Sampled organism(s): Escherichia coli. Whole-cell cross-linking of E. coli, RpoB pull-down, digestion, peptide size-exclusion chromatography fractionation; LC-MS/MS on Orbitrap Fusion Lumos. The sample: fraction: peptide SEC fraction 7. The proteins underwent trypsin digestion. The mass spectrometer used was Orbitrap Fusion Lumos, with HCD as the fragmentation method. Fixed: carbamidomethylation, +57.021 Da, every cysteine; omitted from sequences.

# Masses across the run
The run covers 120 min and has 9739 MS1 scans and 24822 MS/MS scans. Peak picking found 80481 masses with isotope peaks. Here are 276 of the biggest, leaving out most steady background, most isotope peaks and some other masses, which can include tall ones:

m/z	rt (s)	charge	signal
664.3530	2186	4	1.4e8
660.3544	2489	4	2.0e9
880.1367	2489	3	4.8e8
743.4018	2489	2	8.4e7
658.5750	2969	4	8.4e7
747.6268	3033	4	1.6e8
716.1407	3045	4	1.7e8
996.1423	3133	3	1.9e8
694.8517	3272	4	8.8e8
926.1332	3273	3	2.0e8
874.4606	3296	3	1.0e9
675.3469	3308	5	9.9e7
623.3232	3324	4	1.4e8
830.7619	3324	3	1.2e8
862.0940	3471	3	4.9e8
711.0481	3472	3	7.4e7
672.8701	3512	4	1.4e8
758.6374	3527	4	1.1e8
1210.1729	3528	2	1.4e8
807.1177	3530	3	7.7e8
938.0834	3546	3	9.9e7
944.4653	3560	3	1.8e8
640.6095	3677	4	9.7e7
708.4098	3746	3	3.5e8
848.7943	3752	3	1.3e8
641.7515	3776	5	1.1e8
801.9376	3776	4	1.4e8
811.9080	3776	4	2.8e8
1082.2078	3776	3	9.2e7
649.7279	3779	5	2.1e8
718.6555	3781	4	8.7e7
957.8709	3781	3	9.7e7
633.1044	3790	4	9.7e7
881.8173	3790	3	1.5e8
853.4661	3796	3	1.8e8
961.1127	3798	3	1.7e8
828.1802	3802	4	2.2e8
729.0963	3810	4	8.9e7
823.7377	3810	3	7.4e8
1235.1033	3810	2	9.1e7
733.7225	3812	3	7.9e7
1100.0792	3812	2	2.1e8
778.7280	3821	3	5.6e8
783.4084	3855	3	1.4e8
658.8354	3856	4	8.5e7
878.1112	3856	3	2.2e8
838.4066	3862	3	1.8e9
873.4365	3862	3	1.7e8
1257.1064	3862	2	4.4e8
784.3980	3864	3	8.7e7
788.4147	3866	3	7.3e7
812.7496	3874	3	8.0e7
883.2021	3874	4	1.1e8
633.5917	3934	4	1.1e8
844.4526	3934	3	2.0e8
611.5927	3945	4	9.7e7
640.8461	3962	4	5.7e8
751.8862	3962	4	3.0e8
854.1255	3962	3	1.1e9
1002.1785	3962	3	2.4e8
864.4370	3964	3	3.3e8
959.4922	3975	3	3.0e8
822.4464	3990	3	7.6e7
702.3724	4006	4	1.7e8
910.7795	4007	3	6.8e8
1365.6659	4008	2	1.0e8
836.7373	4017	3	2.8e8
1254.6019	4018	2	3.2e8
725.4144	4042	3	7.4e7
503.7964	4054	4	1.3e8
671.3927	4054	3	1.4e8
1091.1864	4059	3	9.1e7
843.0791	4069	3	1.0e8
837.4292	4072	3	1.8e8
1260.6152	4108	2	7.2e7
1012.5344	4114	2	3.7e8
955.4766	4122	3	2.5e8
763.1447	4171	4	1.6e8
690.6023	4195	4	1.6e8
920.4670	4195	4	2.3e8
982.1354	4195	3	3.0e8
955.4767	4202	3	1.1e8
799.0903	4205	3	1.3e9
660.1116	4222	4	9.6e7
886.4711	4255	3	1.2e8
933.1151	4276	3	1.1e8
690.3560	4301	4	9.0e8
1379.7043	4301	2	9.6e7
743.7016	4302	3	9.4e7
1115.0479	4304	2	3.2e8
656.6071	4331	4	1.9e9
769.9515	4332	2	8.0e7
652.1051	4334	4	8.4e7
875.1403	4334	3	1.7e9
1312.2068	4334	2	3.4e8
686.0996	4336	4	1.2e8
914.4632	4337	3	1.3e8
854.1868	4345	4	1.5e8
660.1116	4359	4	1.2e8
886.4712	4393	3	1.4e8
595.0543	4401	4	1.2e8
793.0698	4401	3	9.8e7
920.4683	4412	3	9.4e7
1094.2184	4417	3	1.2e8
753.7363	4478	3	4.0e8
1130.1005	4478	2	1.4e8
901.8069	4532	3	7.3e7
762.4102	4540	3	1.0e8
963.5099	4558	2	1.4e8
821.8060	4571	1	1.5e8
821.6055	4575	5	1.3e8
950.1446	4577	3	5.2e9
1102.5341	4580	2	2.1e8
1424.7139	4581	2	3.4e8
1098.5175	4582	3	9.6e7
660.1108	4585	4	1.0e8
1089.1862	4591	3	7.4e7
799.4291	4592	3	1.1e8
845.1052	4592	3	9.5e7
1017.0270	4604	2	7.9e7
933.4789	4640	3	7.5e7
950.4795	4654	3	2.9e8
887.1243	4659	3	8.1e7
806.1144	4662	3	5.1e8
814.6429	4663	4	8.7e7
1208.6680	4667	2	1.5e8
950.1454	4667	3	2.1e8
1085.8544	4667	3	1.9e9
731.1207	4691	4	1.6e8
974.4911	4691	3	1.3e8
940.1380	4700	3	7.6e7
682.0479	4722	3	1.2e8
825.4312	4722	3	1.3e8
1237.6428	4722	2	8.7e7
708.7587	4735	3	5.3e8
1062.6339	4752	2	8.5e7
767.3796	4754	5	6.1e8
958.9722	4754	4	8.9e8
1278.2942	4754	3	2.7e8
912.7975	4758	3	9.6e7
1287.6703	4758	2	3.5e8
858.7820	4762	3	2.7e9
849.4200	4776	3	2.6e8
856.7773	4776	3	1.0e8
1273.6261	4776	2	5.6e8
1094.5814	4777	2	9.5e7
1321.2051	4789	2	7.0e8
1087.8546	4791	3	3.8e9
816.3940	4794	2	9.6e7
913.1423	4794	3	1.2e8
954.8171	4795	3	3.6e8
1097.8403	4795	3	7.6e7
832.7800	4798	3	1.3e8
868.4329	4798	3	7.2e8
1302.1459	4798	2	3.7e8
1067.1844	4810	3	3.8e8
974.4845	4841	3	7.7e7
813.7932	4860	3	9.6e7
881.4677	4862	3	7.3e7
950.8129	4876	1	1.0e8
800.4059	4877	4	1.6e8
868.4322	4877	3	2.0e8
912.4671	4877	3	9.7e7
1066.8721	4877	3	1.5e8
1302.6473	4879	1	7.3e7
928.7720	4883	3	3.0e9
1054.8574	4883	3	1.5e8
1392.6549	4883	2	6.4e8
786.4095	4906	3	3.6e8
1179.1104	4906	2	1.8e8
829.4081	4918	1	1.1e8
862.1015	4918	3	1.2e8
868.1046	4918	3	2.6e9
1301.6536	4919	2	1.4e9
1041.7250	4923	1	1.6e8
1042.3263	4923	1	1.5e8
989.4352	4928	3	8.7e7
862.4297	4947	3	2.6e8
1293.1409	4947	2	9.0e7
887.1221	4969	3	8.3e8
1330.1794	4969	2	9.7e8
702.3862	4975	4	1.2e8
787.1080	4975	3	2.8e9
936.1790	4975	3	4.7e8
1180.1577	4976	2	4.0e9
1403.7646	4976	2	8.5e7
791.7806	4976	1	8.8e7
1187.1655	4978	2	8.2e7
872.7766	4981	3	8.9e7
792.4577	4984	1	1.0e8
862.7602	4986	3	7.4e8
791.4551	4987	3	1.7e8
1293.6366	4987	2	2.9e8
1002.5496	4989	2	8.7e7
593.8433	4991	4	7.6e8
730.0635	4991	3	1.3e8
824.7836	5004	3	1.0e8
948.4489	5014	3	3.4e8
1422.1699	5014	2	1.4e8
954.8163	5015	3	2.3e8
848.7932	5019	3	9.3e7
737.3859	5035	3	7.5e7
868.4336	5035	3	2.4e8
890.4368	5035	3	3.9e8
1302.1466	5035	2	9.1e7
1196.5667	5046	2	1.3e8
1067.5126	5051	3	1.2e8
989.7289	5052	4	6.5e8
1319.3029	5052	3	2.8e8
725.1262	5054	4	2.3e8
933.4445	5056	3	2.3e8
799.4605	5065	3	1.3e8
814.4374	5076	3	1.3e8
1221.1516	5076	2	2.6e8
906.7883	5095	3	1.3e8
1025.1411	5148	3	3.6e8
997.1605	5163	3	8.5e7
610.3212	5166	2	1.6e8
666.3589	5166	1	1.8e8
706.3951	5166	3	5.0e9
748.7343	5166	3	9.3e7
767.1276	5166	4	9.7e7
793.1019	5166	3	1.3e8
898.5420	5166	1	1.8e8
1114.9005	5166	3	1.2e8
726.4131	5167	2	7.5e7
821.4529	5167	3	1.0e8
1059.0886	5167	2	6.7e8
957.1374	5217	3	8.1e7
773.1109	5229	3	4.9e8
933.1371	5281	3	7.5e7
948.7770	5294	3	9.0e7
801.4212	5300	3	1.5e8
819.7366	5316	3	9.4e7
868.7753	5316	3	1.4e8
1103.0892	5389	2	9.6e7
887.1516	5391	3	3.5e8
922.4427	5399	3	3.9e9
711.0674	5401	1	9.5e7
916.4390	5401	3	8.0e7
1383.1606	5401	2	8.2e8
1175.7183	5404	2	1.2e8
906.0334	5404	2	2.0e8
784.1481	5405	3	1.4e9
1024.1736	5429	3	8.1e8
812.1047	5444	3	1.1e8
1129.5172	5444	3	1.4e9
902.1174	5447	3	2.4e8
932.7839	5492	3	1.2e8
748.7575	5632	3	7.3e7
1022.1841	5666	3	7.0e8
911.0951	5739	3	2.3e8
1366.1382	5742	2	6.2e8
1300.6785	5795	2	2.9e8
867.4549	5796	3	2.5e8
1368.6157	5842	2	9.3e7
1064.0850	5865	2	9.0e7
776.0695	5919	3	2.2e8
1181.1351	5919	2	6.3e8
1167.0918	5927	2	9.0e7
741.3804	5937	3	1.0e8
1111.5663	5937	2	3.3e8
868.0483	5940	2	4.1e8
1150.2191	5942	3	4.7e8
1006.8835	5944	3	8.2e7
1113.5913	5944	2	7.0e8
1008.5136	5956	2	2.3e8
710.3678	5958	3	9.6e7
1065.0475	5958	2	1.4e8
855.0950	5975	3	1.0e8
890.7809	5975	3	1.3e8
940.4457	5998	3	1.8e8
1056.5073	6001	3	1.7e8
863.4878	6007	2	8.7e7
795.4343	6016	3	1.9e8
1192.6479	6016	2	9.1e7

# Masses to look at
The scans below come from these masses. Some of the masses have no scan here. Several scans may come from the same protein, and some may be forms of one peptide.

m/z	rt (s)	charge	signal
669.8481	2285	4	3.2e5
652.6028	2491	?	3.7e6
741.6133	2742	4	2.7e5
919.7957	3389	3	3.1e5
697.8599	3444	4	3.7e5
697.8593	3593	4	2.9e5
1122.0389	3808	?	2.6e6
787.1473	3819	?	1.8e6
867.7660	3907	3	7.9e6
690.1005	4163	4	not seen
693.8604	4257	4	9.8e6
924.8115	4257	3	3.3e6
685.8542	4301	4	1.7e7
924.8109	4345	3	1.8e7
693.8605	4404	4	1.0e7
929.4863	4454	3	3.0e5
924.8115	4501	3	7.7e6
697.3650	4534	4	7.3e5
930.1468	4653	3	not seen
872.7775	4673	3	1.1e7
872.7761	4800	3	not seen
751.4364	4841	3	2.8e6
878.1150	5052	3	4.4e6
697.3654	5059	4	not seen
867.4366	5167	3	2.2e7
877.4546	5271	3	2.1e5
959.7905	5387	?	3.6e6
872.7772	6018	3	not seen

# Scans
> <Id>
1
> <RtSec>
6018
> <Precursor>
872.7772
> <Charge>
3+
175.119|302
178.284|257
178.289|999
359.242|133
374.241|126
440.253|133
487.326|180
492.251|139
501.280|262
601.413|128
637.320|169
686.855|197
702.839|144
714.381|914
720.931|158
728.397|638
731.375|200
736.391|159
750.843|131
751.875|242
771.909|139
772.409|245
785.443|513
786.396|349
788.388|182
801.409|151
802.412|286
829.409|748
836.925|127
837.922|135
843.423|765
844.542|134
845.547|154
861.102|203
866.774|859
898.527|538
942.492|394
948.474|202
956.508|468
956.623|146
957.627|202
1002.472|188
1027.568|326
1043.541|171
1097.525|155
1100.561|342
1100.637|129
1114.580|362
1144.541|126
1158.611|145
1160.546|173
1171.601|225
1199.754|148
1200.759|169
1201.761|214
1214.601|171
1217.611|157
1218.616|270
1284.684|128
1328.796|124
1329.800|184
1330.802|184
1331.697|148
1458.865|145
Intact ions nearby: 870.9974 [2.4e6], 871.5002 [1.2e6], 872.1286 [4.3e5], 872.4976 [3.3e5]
Proposed peptide: no reliable match

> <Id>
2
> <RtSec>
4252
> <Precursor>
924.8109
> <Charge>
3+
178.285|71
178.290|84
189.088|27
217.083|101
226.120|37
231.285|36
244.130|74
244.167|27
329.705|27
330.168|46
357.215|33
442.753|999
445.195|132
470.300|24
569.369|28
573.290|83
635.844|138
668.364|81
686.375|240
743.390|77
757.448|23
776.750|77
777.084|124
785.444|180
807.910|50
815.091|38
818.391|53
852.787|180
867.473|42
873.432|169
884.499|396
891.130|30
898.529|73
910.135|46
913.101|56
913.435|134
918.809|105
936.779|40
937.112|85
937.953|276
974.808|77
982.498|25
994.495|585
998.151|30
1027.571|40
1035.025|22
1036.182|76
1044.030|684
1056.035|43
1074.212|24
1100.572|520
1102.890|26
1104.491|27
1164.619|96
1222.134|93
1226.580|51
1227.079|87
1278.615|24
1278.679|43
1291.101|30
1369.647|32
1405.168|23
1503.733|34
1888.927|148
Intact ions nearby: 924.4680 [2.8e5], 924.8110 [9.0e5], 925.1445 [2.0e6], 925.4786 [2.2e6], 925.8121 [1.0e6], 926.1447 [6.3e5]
Proposed peptide: TDLDKLVIEMETNGTIDPEE[+14.0157]AIRR
ID confidence: 45%
Runners-up: TDLDKLVIEMETNGTIDPEEAIR[+14.0157]R, probability 25%; TDLDKLVIEMETNGTIDPE[+14.0157]EAIRR, probability 15%
Source protein: DNA-directed RNA polymerase subunit alpha (rpoA, P0A7Z6)
Explained peaks for the first candidate:
  329.705 y5^2
  884.499 y7
  442.753 y7^2
  635.844 y11^2
  743.390 y13^2
  807.910 y14^2
  873.432 y15^2
  937.953 y16^2
  994.495 y17^2
  1044.030 y18^2
  1100.572 y19^2
  1164.619 y20^2
  1222.134 y21^2
  815.091 y21^3
  1278.679 y22^2
  852.787 y22^3
  891.130 y23^3
  217.083 b2
  330.168 b3
  445.195 b4
  573.290 b5
  686.375 b6
  785.444 b7
  898.529 b8
  1027.571 b9
  1888.927 b17
  867.473 y7-17
  982.498 y8-17
  1035.025 y18-18^2
  668.364 b6-18
  189.088 a2
  757.448 a7
  918.809 precursor-18^3
  244.130 int. DK
  357.215 int. LDK
  470.300 int. LDKL

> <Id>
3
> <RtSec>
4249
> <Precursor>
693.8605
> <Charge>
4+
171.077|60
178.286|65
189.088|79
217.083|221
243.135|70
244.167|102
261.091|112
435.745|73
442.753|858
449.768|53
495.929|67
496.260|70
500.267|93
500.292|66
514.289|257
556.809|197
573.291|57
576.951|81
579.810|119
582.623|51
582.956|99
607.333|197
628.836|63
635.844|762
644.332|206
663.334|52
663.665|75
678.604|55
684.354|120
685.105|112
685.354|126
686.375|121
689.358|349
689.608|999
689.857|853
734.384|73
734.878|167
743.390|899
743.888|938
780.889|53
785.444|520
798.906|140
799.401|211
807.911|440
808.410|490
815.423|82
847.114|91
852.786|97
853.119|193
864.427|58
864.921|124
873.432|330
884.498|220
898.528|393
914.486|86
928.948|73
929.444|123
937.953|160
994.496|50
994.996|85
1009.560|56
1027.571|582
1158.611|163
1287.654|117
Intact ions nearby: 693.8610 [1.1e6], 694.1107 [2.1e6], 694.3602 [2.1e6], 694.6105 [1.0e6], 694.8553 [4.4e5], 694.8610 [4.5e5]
Proposed peptide: TDLDKLVIEMETNGTIDPEE[+14.0157]AIRR
ID confidence: 35%
Runners-up: TDLDKLVIEMETNGTIDPE[+14.0157]EAIRR, probability 35%; TDLDKLVIEMETNGTIDPEEAIR[+14.0157]R, probability 20%
Source protein: DNA-directed RNA polymerase subunit alpha (rpoA, P0A7Z6)
Explained peaks for the first candidate:
  884.498 y7
  442.753 y7^2
  500.267 y8^2
  556.809 y9^2
  607.333 y10^2
  635.844 y11^2
  743.390 y13^2
  495.929 y13^3
  807.911 y14^2
  873.432 y15^2
  582.623 y15^3
  937.953 y16^2
  994.496 y17^2
  663.334 y17^3
  852.786 y22^3
  217.083 b2
  573.291 b5
  686.375 b6
  785.444 b7
  898.528 b8
  449.768 b8^2
  1027.571 b9
  514.289 b9^2
  1158.611 b10
  579.810 b10^2
  1287.654 b11
  644.332 b11^2
  684.354 y12-17^2
  734.384 y13-18^2
  734.878 y13-17^2
  798.906 y14-18^2
  799.401 y14-17^2
  864.427 y15-18^2
  864.921 y15-17^2
  928.948 y16-18^2
  929.444 y16-17^2
  1009.560 b9-18
  189.088 a2
  689.358 precursor-18^4
  689.608 precursor-17^4
  243.135 int. IE
  261.091 int. EM
  496.260 y13^3+i
  582.956 y15^3+i
  663.665 y17^3+i
  689.857 precursor-17^4+i
  743.888 y13^2+i
  808.410 y14^2+i
  853.119 y22^3+i
  994.996 y17^2+i

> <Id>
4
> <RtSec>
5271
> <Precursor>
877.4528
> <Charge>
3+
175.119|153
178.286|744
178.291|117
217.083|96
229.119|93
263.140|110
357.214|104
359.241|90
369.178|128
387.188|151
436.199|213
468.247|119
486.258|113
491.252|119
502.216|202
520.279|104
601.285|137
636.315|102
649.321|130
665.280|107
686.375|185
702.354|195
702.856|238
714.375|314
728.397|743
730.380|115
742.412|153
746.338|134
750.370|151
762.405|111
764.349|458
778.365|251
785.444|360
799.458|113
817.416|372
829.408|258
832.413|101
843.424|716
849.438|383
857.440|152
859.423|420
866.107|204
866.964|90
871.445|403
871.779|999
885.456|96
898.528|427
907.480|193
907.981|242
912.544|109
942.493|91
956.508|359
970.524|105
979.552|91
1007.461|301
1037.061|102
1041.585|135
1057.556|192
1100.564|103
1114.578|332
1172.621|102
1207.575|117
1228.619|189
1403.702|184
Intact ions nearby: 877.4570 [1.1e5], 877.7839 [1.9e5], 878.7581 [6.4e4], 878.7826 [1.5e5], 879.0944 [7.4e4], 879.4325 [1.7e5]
Proposed peptide: TDLDKLVIE[+14.0157]METNGTIDPE[+14.0157]EAIR
ID confidence: 45%
Runners-up: TDLDKLVIE[+14.0157]METNGTIDPEE[+14.0157]AIR, probability 45%
Source protein: DNA-directed RNA polymerase subunit alpha (rpoA, P0A7Z6)
Explained peaks for the first candidate:
  175.119 y1
  359.241 y3
  728.397 y6
  843.424 y7
  956.508 y8
  1057.556 y9
  1114.578 y10
  1228.619 y11
  217.083 b2
  686.375 b6
  785.444 b7
  898.528 b8
  1041.585 b9
  1172.621 b10
  520.279 y9-18^2
  750.370 b13-17^2
  829.408 b15-17^2
  885.456 b16-18^2
  871.445 precursor-18^3
  871.779 precursor-17^3
  229.119 int. DL
  357.214 int. LDK
  387.188 int. GTID

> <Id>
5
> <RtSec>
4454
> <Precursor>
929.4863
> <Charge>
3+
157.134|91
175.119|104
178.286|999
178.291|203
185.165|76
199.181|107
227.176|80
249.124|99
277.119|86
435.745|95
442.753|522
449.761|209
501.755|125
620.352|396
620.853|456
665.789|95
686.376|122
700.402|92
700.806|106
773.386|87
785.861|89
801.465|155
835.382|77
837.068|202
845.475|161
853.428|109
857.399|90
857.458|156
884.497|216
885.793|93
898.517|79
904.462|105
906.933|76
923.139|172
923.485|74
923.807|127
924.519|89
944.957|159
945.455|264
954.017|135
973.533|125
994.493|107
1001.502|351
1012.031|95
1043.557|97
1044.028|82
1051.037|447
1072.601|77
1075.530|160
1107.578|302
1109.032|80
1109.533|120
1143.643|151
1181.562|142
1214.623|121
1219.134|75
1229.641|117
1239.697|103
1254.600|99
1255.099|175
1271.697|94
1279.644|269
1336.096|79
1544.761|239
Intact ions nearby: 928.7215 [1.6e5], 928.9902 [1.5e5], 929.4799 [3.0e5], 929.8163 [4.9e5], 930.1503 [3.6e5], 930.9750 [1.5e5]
Proposed peptide: none found

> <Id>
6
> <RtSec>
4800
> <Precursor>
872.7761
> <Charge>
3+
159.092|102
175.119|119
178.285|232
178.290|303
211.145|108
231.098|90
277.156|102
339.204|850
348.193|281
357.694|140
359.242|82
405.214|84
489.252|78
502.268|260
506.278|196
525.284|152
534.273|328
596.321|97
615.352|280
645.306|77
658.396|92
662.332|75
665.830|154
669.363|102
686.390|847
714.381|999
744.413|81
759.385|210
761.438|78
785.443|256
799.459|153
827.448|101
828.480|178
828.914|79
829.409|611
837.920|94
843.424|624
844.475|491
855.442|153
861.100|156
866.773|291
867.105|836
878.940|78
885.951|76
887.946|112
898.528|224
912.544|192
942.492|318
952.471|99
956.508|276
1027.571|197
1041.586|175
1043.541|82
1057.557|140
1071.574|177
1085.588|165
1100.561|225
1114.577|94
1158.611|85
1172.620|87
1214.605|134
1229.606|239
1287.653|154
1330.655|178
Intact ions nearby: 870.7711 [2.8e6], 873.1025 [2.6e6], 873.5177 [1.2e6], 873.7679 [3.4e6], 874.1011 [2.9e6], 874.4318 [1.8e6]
Proposed peptide: none found

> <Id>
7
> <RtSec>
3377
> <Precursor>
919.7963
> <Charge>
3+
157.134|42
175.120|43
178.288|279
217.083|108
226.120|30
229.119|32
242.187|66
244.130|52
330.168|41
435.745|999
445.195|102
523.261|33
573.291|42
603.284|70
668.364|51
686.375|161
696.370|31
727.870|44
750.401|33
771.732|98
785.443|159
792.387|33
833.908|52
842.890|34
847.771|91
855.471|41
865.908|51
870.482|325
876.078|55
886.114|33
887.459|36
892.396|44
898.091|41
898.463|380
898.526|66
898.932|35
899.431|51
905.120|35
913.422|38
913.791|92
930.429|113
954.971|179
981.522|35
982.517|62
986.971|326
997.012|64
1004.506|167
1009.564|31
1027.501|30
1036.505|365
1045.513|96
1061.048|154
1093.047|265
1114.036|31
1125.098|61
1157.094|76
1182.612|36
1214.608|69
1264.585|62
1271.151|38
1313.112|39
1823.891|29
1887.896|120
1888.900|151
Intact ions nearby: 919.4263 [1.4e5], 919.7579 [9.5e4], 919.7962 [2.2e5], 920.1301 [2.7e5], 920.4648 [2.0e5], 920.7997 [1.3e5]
Proposed peptide: TDLDKLVIEM[+15.9949]ETN[-17.0265]GTIDPEEAIRR
ID confidence: 65%
Source protein: DNA-directed RNA polymerase subunit alpha (rpoA, P0A7Z6), if the peptide is right
Explained peaks:
  175.120 y1
  870.482 y7
  435.745 y7^2
  727.870 y13^2
  792.387 y14^2
  865.908 y15^2
  930.429 y16^2
  986.971 y17^2
  1036.505 y18^2
  1093.047 y19^2
  1157.094 y20^2
  1214.608 y21^2
  1271.151 y22^2
  847.771 y22^3
  886.114 y23^3
  217.083 b2
  330.168 b3
  445.195 b4
  573.291 b5
  686.375 b6
  785.443 b7
  898.526 b8
  1887.896 b17
  1182.612 y10-17
  833.908 y15-64^2
  954.971 y17-64^2
  1004.506 y18-64^2
  1027.501 y18-18^2
  1061.048 y19-64^2
  1125.098 y20-64^2
  668.364 b6-18
  1009.564 b9-18
  1823.891 b17-64
  898.463 precursor-64^3
  913.791 precursor-18^3
  229.119 int. DL
  242.187 int. KL
  244.130 int. DK
  696.370 int. PEEAIR
  1888.900 b17+i

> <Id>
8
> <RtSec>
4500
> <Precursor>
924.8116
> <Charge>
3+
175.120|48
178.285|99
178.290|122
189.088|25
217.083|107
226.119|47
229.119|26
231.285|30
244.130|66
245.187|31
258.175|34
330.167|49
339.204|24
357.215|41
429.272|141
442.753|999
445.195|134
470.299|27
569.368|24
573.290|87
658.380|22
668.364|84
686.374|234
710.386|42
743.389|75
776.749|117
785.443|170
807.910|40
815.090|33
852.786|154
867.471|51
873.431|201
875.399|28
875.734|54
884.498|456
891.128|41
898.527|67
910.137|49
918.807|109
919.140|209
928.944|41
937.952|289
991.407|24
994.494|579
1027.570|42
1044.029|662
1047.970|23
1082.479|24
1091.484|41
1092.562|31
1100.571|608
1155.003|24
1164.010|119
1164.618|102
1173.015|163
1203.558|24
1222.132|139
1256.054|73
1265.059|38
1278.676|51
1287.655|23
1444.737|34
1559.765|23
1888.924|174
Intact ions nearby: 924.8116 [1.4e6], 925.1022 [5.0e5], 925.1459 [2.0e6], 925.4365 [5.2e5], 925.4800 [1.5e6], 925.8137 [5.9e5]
Proposed peptide: TDLDKLVIEMETNGTIDPE[+14.0157]EAIRR
ID confidence: 40%
Runners-up: TDLDKLVIEMETNGTIDPEE[+14.0157]AIRR, probability 40%; TDLDKLVIEMETNGTIDPEEAIR[+14.0157]R, probability 5%
Source protein: DNA-directed RNA polymerase subunit alpha (rpoA, P0A7Z6)
Explained peaks for the first candidate:
  175.120 y1
  258.175 y4^2
  884.498 y7
  442.753 y7^2
  743.389 y13^2
  807.910 y14^2
  873.431 y15^2
  937.952 y16^2
  994.494 y17^2
  1044.029 y18^2
  1100.571 y19^2
  1164.618 y20^2
  1222.132 y21^2
  815.090 y21^3
  1278.676 y22^2
  852.786 y22^3
  891.128 y23^3
  217.083 b2
  330.167 b3
  445.195 b4
  573.290 b5
  686.374 b6
  785.443 b7
  898.527 b8
  1027.570 b9
  1287.655 b11
  1559.765 b14
  1888.924 b17
  867.471 y7-17
  928.944 y16-18^2
  668.364 b6-18
  189.088 a2
  658.380 a6
  918.807 precursor-18^3
  919.140 precursor-17^3
  229.119 int. DL
  244.130 int. DK
  357.215 int. LDK
  470.299 int. LDKL
  710.386 int. PE[+14.0157]EAIR

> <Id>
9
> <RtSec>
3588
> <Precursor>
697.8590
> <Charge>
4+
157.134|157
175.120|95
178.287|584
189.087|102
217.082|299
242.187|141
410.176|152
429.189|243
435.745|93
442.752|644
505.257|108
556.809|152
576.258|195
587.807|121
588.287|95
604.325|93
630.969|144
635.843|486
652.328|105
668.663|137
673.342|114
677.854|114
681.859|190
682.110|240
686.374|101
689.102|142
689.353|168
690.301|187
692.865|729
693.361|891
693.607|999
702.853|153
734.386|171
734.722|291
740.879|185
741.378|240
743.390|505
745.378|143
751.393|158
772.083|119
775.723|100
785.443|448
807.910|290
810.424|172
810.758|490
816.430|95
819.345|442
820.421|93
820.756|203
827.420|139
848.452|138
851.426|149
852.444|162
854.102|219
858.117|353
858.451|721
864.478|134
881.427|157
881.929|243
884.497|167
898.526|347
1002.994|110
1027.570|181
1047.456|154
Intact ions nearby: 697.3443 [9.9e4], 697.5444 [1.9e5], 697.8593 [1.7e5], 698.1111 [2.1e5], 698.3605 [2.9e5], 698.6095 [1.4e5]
Proposed peptide: TDLDKLVIEM[+15.9949]ETNGTIDPE[+14.0157]EAIRR
ID confidence: 35%
Runners-up: TDLDKLVIEM[+15.9949]ETNGTIDPEE[+14.0157]AIRR, probability 35%; TDLDKLVIEM[+15.9949]ETNGTIDPEEAIR[+14.0157]R, probability 20%
Source protein: DNA-directed RNA polymerase subunit alpha (rpoA, P0A7Z6)
Explained peaks for the first candidate:
  175.120 y1
  884.497 y7
  442.752 y7^2
  556.809 y9^2
  635.843 y11^2
  692.865 y12^2
  743.390 y13^2
  807.910 y14^2
  881.427 y15^2
  630.969 y16^3
  668.663 y17^3
  820.421 y21^3
  858.117 y22^3
  217.082 b2
  686.374 b6
  785.443 b7
  898.526 b8
  1027.570 b9
  587.807 b10^2
  652.328 b11^2
  702.853 b12^2
  734.386 y13-18^2
  189.087 a2
  681.859 precursor-64^4
  693.361 precursor-18^4
  693.607 precursor-17^4
  242.187 int. KL
  682.110 precursor-64^4+i
  820.756 y21^3+i
  858.451 y22^3+i
  881.929 y15^2+i

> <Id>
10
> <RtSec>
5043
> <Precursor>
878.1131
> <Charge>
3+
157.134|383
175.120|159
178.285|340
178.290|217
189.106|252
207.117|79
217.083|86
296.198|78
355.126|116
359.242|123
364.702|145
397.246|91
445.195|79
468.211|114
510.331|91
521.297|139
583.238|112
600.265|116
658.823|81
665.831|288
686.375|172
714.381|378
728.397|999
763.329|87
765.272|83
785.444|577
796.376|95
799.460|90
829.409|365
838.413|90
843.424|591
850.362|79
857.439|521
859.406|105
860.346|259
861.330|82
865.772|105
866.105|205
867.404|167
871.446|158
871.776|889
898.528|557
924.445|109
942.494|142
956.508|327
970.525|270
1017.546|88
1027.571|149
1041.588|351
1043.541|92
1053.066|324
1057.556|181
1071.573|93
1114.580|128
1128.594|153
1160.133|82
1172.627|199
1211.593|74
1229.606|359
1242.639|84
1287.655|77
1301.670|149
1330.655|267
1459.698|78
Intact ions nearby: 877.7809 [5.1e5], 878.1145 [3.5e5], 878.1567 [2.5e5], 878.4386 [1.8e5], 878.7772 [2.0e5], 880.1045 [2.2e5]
Proposed peptide: TDLDKLVIEM[+15.9949]ETNGTIDPEE[+14.0157]AIR
ID confidence: 45%
Runners-up: TDLDKLVIEM[+15.9949]ETNGTIDPE[+14.0157]EAIR, probability 45%
Source protein: DNA-directed RNA polymerase subunit alpha (rpoA, P0A7Z6)
Explained peaks for the first candidate:
  175.120 y1
  359.242 y3
  728.397 y6
  364.702 y6^2
  843.424 y7
  956.508 y8
  1057.556 y9
  1114.580 y10
  924.445 y16^2
  217.083 b2
  445.195 b4
  686.375 b6
  785.444 b7
  898.528 b8
  1027.571 b9
  1229.606 b22^2
  1211.593 y11-17

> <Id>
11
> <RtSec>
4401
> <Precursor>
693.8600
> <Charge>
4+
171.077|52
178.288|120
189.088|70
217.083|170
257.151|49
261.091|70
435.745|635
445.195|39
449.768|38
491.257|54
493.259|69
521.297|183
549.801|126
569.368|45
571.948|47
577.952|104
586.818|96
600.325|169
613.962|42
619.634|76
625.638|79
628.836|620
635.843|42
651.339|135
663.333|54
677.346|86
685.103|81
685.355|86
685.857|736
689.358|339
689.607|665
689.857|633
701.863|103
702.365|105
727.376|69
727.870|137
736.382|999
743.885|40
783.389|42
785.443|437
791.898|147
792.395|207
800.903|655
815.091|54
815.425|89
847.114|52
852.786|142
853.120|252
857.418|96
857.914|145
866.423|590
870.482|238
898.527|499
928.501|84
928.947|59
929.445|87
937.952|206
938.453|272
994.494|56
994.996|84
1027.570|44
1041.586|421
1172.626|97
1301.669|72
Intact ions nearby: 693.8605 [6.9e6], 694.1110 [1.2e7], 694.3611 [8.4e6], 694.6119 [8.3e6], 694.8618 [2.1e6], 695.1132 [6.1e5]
Proposed peptide: TDLDKLVIE[+14.0157]METNGTIDPEEAIRR
ID confidence: 90%
Source protein: DNA-directed RNA polymerase subunit alpha (rpoA, P0A7Z6)
Explained peaks:
  870.482 y7
  435.745 y7^2
  493.259 y8^2
  549.801 y9^2
  600.325 y10^2
  628.836 y11^2
  685.857 y12^2
  736.382 y13^2
  491.257 y13^3
  800.903 y14^2
  866.423 y15^2
  577.952 y15^3
  937.952 y16^2
  625.638 y16^3
  994.494 y17^2
  663.333 y17^3
  815.091 y21^3
  852.786 y22^3
  217.083 b2
  445.195 b4
  785.443 b7
  898.527 b8
  449.768 b8^2
  1041.586 b9
  521.297 b9^2
  1172.626 b10
  586.818 b10^2
  1301.669 b11
  651.339 b11^2
  701.863 b12^2
  677.346 y12-17^2
  727.376 y13-18^2
  727.870 y13-17^2
  791.898 y14-18^2
  792.395 y14-17^2
  857.418 y15-18^2
  857.914 y15-17^2
  928.947 y16-18^2
  929.445 y16-17^2
  189.088 a2
  689.358 precursor-18^4
  689.607 precursor-17^4
  257.151 int. IE[+14.0157]
  261.091 int. ME
  689.857 precursor-17^4+i
  702.365 b12^2+i
  815.425 y21^3+i
  853.120 y22^3+i
  938.453 y16^2+i
  994.996 y17^2+i

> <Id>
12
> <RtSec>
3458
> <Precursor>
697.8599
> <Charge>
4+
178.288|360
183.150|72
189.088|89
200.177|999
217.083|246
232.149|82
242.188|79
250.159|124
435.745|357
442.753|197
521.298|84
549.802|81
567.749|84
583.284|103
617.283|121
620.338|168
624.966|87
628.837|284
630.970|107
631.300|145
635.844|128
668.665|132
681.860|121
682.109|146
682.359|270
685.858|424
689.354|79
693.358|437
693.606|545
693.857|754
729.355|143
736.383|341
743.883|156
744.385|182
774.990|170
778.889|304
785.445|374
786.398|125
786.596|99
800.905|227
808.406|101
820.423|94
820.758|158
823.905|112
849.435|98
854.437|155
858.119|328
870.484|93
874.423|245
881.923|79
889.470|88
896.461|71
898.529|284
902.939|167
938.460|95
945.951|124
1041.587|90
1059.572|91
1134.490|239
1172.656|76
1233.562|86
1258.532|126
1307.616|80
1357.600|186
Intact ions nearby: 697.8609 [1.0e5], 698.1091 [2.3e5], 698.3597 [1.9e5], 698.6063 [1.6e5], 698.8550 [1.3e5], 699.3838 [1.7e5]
Against scan 11, the neutral mass is about 16.00 Da heavier. Shared peaks include scan 11's b9^2, y7, y7^2, y9^2, y11^2, y12^2, y13^2 and y14^2. Moved by the same mass, divided by the ion's charge: that scan's y15^2 to 874.423, y15^3 to 583.284, y16^2 to 945.951, y16^3 to 630.970, y17^3 to 668.665.
Proposed peptide: TDLDKLVIE[+14.0157]M[+15.9949]ETNGTIDPEEAIRR
ID confidence: 90%
Source protein: DNA-directed RNA polymerase subunit alpha (rpoA, P0A7Z6)
Explained peaks:
  870.484 y7
  435.745 y7^2
  549.802 y9^2
  628.837 y11^2
  685.858 y12^2
  736.383 y13^2
  800.905 y14^2
  874.423 y15^2
  583.284 y15^3
  945.951 y16^2
  630.970 y16^3
  668.665 y17^3
  820.423 y21^3
  858.119 y22^3
  896.461 y23^3
  217.083 b2
  785.445 b7
  898.529 b8
  1041.587 b9
  521.298 b9^2
  189.088 a2
  681.860 precursor-64^4
  693.358 precursor-18^4
  693.606 precursor-17^4
  242.188 int. KL
  631.300 y16^3+i
  682.109 precursor-64^4+i
  682.359 precursor-64^4+2i
  693.857 precursor-17^4+i
  820.758 y21^3+i

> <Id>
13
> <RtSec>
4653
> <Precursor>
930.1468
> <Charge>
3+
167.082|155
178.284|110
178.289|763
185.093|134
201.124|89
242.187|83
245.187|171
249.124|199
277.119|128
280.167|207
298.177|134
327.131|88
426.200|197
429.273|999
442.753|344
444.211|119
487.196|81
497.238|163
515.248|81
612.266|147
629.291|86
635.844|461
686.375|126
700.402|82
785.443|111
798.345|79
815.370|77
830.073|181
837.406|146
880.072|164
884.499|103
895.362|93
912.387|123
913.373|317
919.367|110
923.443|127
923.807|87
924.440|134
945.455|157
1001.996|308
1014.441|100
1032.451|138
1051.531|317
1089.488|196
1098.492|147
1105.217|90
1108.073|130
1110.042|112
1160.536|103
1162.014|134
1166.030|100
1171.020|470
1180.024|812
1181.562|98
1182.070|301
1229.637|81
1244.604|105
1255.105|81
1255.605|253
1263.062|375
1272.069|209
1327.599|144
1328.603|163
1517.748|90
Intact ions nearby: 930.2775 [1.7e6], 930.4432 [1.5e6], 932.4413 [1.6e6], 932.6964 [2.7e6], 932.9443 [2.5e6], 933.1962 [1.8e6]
Proposed peptide: TDLDKLVIEM[+15.9949]ETNGTIDPE[+14.0157]EAIRR
ID confidence: 15%
Runners-up: TDLDKLVIEM[+15.9949]ETNGTIDPEE[+14.0157]AIRR, probability 15%; TDLDKLVIEM[+15.9949]ETNGTIDPEEAIR[+14.0157]R, probability 10%
Source protein: DNA-directed RNA polymerase subunit alpha (rpoA, P0A7Z6), if the peptide is right
Explained peaks for the first candidate:
  884.499 y7
  442.753 y7^2
  635.844 y11^2
  686.375 b6
  785.443 b7

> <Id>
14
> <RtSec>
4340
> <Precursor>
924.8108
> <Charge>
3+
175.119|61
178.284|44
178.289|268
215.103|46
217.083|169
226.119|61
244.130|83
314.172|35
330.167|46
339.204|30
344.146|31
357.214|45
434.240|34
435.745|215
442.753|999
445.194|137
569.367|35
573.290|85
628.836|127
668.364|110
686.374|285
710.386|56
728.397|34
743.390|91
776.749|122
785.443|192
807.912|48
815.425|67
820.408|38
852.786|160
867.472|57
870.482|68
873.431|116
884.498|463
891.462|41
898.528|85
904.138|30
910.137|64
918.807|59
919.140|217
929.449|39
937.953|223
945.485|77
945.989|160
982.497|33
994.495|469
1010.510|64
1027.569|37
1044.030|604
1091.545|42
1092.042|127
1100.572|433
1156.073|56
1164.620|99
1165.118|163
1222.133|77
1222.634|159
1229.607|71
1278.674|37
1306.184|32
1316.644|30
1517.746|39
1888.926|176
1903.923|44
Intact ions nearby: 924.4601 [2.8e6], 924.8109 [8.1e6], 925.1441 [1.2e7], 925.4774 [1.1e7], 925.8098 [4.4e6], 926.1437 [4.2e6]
Proposed peptide: TDLDKLVIEMETNGTIDPEE[+14.0157]AIRR
ID confidence: 35%
Runners-up: TDLDKLVIEMETNGTIDPE[+14.0157]EAIRR, probability 35%; TDLDKLVIEMETNGTIDPEEAIR[+14.0157]R, probability 20%
Source protein: DNA-directed RNA polymerase subunit alpha (rpoA, P0A7Z6)
Explained peaks for the first candidate:
  175.119 y1
  884.498 y7
  442.753 y7^2
  743.390 y13^2
  807.912 y14^2
  873.431 y15^2
  937.953 y16^2
  994.495 y17^2
  1044.030 y18^2
  1100.572 y19^2
  1164.620 y20^2
  1222.133 y21^2
  1278.674 y22^2
  852.786 y22^3
  217.083 b2
  330.167 b3
  445.194 b4
  573.290 b5
  686.374 b6
  785.443 b7
  898.528 b8
  1027.569 b9
  1888.926 b17
  867.472 y7-17
  434.240 y7-17^2
  982.497 y8-17
  668.364 b6-18
  918.807 precursor-18^3
  919.140 precursor-17^3
  215.103 int. E[+14.0157]A
  244.130 int. DK
  344.146 int. DLD
  357.214 int. LDK
  710.386 int. PEE[+14.0157]AIR
  1165.118 y20^2+i
  1222.634 y21^2+i

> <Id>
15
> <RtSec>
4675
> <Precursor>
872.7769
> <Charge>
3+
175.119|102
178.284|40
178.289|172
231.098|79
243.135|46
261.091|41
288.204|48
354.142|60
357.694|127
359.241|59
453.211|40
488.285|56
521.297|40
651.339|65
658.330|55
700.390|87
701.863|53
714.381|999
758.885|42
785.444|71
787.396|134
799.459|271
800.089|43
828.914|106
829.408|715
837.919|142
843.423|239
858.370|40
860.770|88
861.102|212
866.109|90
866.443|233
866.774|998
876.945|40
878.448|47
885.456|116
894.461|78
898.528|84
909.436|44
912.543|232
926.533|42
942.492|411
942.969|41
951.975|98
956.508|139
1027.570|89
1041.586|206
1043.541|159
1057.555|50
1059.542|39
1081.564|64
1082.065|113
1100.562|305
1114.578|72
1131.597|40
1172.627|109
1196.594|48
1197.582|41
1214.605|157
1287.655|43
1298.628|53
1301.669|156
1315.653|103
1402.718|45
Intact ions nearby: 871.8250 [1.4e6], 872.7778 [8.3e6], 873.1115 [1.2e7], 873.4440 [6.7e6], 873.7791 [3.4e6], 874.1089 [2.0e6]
Proposed peptide: unassigned

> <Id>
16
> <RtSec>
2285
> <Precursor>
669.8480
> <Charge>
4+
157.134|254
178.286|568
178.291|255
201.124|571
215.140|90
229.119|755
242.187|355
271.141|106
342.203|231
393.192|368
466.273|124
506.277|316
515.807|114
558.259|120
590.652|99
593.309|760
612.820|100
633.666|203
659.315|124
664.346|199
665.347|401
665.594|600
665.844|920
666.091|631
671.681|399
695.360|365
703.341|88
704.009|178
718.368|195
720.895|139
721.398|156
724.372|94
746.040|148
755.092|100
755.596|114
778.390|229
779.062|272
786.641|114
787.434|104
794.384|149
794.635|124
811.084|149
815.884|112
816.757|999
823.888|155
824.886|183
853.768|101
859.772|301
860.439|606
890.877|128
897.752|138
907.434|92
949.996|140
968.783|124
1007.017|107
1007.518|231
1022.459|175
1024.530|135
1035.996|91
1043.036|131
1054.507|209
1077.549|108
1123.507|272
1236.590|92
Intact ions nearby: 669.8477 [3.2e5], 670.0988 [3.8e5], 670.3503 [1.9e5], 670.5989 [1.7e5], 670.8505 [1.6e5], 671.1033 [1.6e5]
Proposed peptide: VEIVKPQHVICHLTDENASISMR
ID confidence: 99%
Source protein: DNA-directed RNA polymerase subunit alpha (rpoA, P0A7Z6)
Explained peaks:
  393.192 y3
  506.277 y4
  593.309 y5
  664.346 y6
  778.390 y7
  907.434 y8
  1022.459 y9
  1123.507 y10
  1236.590 y11
  823.888 y14^2
  1054.507 y18^2
  703.341 y18^3
  746.040 y19^3
  779.062 y20^3
  816.757 y21^3
  612.820 y21^4
  859.772 y22^3
  229.119 b2
  342.203 b3
  466.273 b8^2
  515.807 b9^2
  720.895 b12^2
  590.652 b15^3
  949.996 b16^2
  633.666 b16^3
  1007.017 b17^2
  671.681 b17^3
  695.360 b18^3
  724.372 b19^3
  1077.549 b19-17^2
  201.124 a2
  665.347 precursor-18^4
  665.594 precursor-17^4
  215.140 int. LT
  665.844 precursor-17^4+i
  666.091 precursor-17^4+2i
  721.398 b12^2+i
  1007.518 b17^2+i

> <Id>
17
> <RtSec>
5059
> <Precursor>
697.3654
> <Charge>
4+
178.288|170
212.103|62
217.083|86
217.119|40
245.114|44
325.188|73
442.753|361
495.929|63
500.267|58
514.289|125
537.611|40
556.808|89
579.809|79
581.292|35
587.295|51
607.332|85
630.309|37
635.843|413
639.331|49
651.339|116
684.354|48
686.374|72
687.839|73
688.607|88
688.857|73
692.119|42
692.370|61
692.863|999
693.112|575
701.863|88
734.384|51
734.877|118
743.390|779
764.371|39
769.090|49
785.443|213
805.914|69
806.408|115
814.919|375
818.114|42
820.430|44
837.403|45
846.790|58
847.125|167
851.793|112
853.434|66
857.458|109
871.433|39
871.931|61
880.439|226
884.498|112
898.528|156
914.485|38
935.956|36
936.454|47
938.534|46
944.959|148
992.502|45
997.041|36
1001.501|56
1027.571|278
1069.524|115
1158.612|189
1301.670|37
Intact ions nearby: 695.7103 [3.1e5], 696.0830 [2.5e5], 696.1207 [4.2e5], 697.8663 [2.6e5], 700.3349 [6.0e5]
Proposed peptide: TDLDKLVIEME[+14.0157]TNGTIDPE[+14.0157]EAIRR
ID confidence: 35%
Runners-up: TDLDKLVIEME[+14.0157]TNGTIDPEE[+14.0157]AIRR, probability 35%; TDLDKLVIEME[+14.0157]TNGTIDPEEAIR[+14.0157]R, probability 20%
Source protein: DNA-directed RNA polymerase subunit alpha (rpoA, P0A7Z6)
Explained peaks for the first candidate:
  884.498 y7
  442.753 y7^2
  500.267 y8^2
  556.808 y9^2
  607.332 y10^2
  635.843 y11^2
  692.863 y12^2
  743.390 y13^2
  495.929 y13^3
  814.919 y14^2
  880.439 y15^2
  587.295 y15^3
  944.959 y16^2
  630.309 y16^3
  1001.501 y17^2
  857.458 y22^3
  217.083 b2
  686.374 b6
  785.443 b7
  898.528 b8
  1027.571 b9
  514.289 b9^2
  1158.612 b10
  579.809 b10^2
  1301.670 b11
  651.339 b11^2
  701.863 b12^2
  684.354 y12-17^2
  734.384 y13-18^2
  734.877 y13-17^2
  805.914 y14-18^2
  806.408 y14-17^2
  871.931 y15-17^2
  935.956 y16-18^2
  936.454 y16-17^2
  992.502 y17-18^2
  693.112 precursor-17^4
  217.119 int. E[+14.0157]T-28
  245.114 int. E[+14.0157]T

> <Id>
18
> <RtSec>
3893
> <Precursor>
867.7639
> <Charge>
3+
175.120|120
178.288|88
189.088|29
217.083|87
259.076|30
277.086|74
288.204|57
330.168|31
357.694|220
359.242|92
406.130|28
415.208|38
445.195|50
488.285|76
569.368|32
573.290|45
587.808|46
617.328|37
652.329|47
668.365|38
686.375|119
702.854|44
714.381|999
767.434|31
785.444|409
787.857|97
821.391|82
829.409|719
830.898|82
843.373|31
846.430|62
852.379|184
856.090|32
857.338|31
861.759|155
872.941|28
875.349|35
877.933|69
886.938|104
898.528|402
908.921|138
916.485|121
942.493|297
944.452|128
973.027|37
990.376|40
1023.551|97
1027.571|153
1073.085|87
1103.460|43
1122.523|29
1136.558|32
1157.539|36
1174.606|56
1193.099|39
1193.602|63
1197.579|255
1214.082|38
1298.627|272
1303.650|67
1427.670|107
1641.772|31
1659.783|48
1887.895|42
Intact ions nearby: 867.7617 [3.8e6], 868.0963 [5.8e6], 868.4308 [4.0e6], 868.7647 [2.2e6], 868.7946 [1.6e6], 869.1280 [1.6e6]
Compared with scan 12, this peptide measures about 187.14 Da lighter. Recurring here: scan 12's b2, b7 and b8. Shifted by that mass, divided by the ion's charge: that scan's y16^2 to 852.379 (y15^2 here).
Proposed peptide: TDLDKLVIEM[+15.9949]ETN[-17.0265]GTIDPEEAIR
ID confidence: 70%
Source protein: DNA-directed RNA polymerase subunit alpha (rpoA, P0A7Z6), if the peptide is right
Explained peaks:
  175.120 y1
  288.204 y2
  359.242 y3
  488.285 y4
  617.328 y5
  714.381 y6
  357.694 y6^2
  829.409 y7
  415.208 y7^2
  942.493 y8
  1197.579 y11
  1298.627 y12
  1427.670 y13
  787.857 y14^2
  852.379 y15^2
  908.921 y16^2
  1136.558 y20^2
  1193.099 y21^2
  217.083 b2
  330.168 b3
  445.195 b4
  573.290 b5
  686.375 b6
  785.444 b7
  898.528 b8
  1027.571 b9
  1174.606 b10
  587.808 b10^2
  1303.650 b11
  652.329 b11^2
  702.854 b12^2
  1659.783 b15
  886.938 b16^2
  1887.895 b17
  944.452 b17^2
  1157.539 b21^2
  1214.082 b22^2
  843.373 y15-18^2
  668.365 b6-18
  767.434 b7-18
  1641.772 b15-18
  821.391 b15-18^2
  877.933 b16-18^2
  189.088 a2
  846.430 precursor-64^3
  861.759 precursor-18^3
  259.076 int. EM[+15.9949]-18
  277.086 int. EM[+15.9949]
  406.130 int. EM[+15.9949]E
  1193.602 y21^2+i

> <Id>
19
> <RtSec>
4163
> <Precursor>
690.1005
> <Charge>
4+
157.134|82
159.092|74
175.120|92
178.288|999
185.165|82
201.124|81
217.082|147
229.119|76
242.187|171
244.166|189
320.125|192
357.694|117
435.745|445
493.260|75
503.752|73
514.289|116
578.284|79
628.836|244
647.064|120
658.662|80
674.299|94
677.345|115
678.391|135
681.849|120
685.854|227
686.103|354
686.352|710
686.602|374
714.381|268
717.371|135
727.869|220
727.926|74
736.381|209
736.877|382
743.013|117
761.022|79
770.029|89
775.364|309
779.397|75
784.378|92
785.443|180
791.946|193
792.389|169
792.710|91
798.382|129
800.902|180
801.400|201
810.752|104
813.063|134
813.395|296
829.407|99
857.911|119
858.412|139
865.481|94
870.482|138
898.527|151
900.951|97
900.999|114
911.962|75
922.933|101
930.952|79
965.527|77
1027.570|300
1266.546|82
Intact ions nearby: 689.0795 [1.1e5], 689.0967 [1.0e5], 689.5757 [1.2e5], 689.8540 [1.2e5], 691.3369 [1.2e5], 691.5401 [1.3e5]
Proposed peptide: unidentified

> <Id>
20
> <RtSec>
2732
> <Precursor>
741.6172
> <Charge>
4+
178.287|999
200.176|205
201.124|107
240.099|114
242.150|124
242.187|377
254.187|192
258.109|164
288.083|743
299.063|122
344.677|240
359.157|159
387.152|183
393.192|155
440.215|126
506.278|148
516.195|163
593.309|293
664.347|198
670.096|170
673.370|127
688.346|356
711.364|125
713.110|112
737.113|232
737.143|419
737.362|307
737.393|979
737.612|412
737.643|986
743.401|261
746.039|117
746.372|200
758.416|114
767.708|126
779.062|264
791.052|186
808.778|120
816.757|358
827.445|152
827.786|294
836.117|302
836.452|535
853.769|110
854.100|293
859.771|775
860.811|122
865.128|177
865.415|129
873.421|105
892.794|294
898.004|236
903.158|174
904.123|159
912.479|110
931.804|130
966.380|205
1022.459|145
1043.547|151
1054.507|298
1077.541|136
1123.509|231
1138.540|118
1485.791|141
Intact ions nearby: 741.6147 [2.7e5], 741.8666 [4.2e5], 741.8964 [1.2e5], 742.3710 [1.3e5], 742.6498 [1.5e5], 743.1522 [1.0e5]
Compared with scan 16, the neutral mass is about 287.08 Da heavier. The peaks in common include that scan's y6, y9, y10, y18^2, y19^3, y20^3, y21^3 and y22^3. Shifted by that mass, divided by the ion's charge: that scan's b2 to 516.195 (b5 here), b18^3 to 791.052 (b21^3 here).
Proposed peptide: DGDVEIVKPQHVICHLTDENASISMR
ID confidence: 99%
Source protein: DNA-directed RNA polymerase subunit alpha (rpoA, P0A7Z6)
Explained peaks:
  393.192 y3
  506.278 y4
  593.309 y5
  664.347 y6
  1022.459 y9
  1123.509 y10
  873.421 y15^2
  1054.507 y18^2
  746.039 y19^3
  779.062 y20^3
  816.757 y21^3
  859.771 y22^3
  892.794 y23^3
  288.083 b3
  387.152 b4
  516.195 b5
  791.052 b21^3
  359.157 a4
  737.113 precursor-18^4
  737.362 precursor-17^4
  737.612 precursor-17^4+i
  746.372 y19^3+i

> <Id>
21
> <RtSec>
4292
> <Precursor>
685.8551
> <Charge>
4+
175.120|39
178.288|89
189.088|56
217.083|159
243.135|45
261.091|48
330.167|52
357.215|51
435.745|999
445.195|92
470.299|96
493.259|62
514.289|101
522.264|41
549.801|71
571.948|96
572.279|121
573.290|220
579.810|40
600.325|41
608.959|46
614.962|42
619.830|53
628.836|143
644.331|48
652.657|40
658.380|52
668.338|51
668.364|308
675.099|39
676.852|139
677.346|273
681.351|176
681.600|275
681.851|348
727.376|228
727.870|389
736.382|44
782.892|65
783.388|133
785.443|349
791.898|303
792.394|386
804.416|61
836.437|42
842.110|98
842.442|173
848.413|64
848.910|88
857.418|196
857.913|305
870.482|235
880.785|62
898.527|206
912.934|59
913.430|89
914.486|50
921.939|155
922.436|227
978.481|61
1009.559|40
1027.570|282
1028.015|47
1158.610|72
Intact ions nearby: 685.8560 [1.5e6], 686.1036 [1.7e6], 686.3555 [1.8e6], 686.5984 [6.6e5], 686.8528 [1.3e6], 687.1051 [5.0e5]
Proposed peptide: no reliable match

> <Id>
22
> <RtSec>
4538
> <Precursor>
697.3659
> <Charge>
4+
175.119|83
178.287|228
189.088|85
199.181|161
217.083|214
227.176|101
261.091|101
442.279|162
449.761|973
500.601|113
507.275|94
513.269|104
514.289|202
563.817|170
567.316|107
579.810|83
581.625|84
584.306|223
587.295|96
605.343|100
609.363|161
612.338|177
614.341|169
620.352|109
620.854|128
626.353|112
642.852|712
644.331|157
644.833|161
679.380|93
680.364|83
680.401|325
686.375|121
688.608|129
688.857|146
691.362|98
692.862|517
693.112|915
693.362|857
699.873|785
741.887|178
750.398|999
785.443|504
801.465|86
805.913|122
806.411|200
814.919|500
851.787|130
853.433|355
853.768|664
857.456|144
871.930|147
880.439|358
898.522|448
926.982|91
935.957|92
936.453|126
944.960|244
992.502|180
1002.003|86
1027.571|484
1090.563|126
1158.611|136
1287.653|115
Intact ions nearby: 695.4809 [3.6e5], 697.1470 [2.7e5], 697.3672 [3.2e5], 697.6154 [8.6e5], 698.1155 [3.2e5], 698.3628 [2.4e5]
Proposed peptide: TDLDKLVIEMETNGTIDPE[+14.0157]E[+14.0157]AIRR
ID confidence: 40%
Runners-up: TDLDKLVIEMETNGTIDPE[+14.0157]EAIR[+14.0157]R, probability 20%; TDLDKLVIEMETNGTIDPEE[+14.0157]AIR[+14.0157]R, probability 20%
Source protein: DNA-directed RNA polymerase subunit alpha (rpoA, P0A7Z6)
Explained peaks for the first candidate:
  175.119 y1
  801.465 y6
  507.275 y8^2
  563.817 y9^2
  614.341 y10^2
  642.852 y11^2
  699.873 y12^2
  750.398 y13^2
  500.601 y13^3
  814.919 y14^2
  880.439 y15^2
  587.295 y15^3
  857.456 y22^3
  217.083 b2
  686.375 b6
  785.443 b7
  898.522 b8
  1027.571 b9
  514.289 b9^2
  1158.611 b10
  579.810 b10^2
  1287.653 b11
  644.331 b11^2
  944.960 b17^2
  691.362 y12-17^2
  741.887 y13-17^2
  805.913 y14-18^2
  806.411 y14-17^2
  871.930 y15-17^2
  992.502 y17-18^2
  935.957 b17-18^2
  936.453 b17-17^2
  189.088 a2
  692.862 precursor-18^4
  693.112 precursor-17^4
  261.091 int. EM
  644.833 b11^2+i
  693.362 precursor-17^4+i

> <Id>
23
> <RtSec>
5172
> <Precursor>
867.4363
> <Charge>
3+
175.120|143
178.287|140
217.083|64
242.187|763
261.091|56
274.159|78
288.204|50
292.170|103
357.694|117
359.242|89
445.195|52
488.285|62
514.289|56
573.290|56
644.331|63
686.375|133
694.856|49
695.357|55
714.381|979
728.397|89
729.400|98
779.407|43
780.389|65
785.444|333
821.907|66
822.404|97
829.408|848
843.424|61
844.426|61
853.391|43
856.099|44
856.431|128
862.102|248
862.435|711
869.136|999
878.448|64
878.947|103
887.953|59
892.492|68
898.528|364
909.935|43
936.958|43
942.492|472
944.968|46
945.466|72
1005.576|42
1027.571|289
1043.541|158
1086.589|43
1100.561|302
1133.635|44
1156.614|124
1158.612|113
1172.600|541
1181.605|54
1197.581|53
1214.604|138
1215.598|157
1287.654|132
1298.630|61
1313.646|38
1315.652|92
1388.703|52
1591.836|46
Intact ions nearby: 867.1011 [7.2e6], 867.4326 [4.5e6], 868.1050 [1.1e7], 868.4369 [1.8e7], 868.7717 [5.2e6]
Proposed peptide: no confident match

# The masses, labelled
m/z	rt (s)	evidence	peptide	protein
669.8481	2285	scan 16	VEIVKPQHVICHLTDENASISMR	rpoA
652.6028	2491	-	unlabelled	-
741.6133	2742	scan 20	DGDVEIVKPQHVICHLTDENASISMR	rpoA
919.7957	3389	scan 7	TDLDKLVIEM[+15.9949]ETN[-17.0265]GTIDPEEAIRR (uncertain)	rpoA, if the peptide is right
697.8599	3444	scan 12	TDLDKLVIE[+14.0157]M[+15.9949]ETNGTIDPEEAIRR	rpoA
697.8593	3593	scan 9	TDLDKLVIEM[+15.9949]ETNGTIDPE[+14.0157]EAIRR (site uncertain)	rpoA
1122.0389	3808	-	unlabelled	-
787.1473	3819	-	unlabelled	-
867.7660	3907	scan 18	TDLDKLVIEM[+15.9949]ETN[-17.0265]GTIDPEEAIR (uncertain)	rpoA, if the peptide is right
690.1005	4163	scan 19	unlabelled	-
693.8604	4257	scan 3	TDLDKLVIEMETNGTIDPEE[+14.0157]AIRR (site uncertain)	rpoA
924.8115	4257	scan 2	TDLDKLVIEMETNGTIDPEE[+14.0157]AIRR (site uncertain)	rpoA
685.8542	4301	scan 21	unlabelled	-
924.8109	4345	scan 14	TDLDKLVIEMETNGTIDPEE[+14.0157]AIRR (site uncertain)	rpoA
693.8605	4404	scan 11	TDLDKLVIE[+14.0157]METNGTIDPEEAIRR	rpoA
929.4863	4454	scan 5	unlabelled	-
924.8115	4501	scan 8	TDLDKLVIEMETNGTIDPE[+14.0157]EAIRR (site uncertain)	rpoA
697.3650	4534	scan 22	TDLDKLVIEMETNGTIDPE[+14.0157]E[+14.0157]AIRR (site uncertain)	rpoA
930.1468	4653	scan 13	TDLDKLVIEM[+15.9949]ETNGTIDPE[+14.0157]EAIRR (only a guess)	rpoA, if the peptide is right
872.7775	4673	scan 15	unlabelled	-
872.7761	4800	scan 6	unlabelled	-
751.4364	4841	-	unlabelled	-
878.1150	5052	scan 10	TDLDKLVIEM[+15.9949]ETNGTIDPEE[+14.0157]AIR (site uncertain)	rpoA
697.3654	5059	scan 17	TDLDKLVIEME[+14.0157]TNGTIDPE[+14.0157]EAIRR (site uncertain)	rpoA
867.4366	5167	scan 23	unlabelled	-
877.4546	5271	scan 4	TDLDKLVIE[+14.0157]METNGTIDPE[+14.0157]EAIR (site uncertain)	rpoA
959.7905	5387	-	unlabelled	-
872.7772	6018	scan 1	unlabelled	-

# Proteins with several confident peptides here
- Scans 2, 3, 4, 8, 9, 10, 11, 12, 14, 16, 17, 20 and 22: 4 peptides of DNA-directed RNA polymerase subunit alpha (rpoA, P0A7Z6). These scans cover residues 118-143 and 196-219 of its 329 residues. Scans 7, 13 and 18 may belong here too.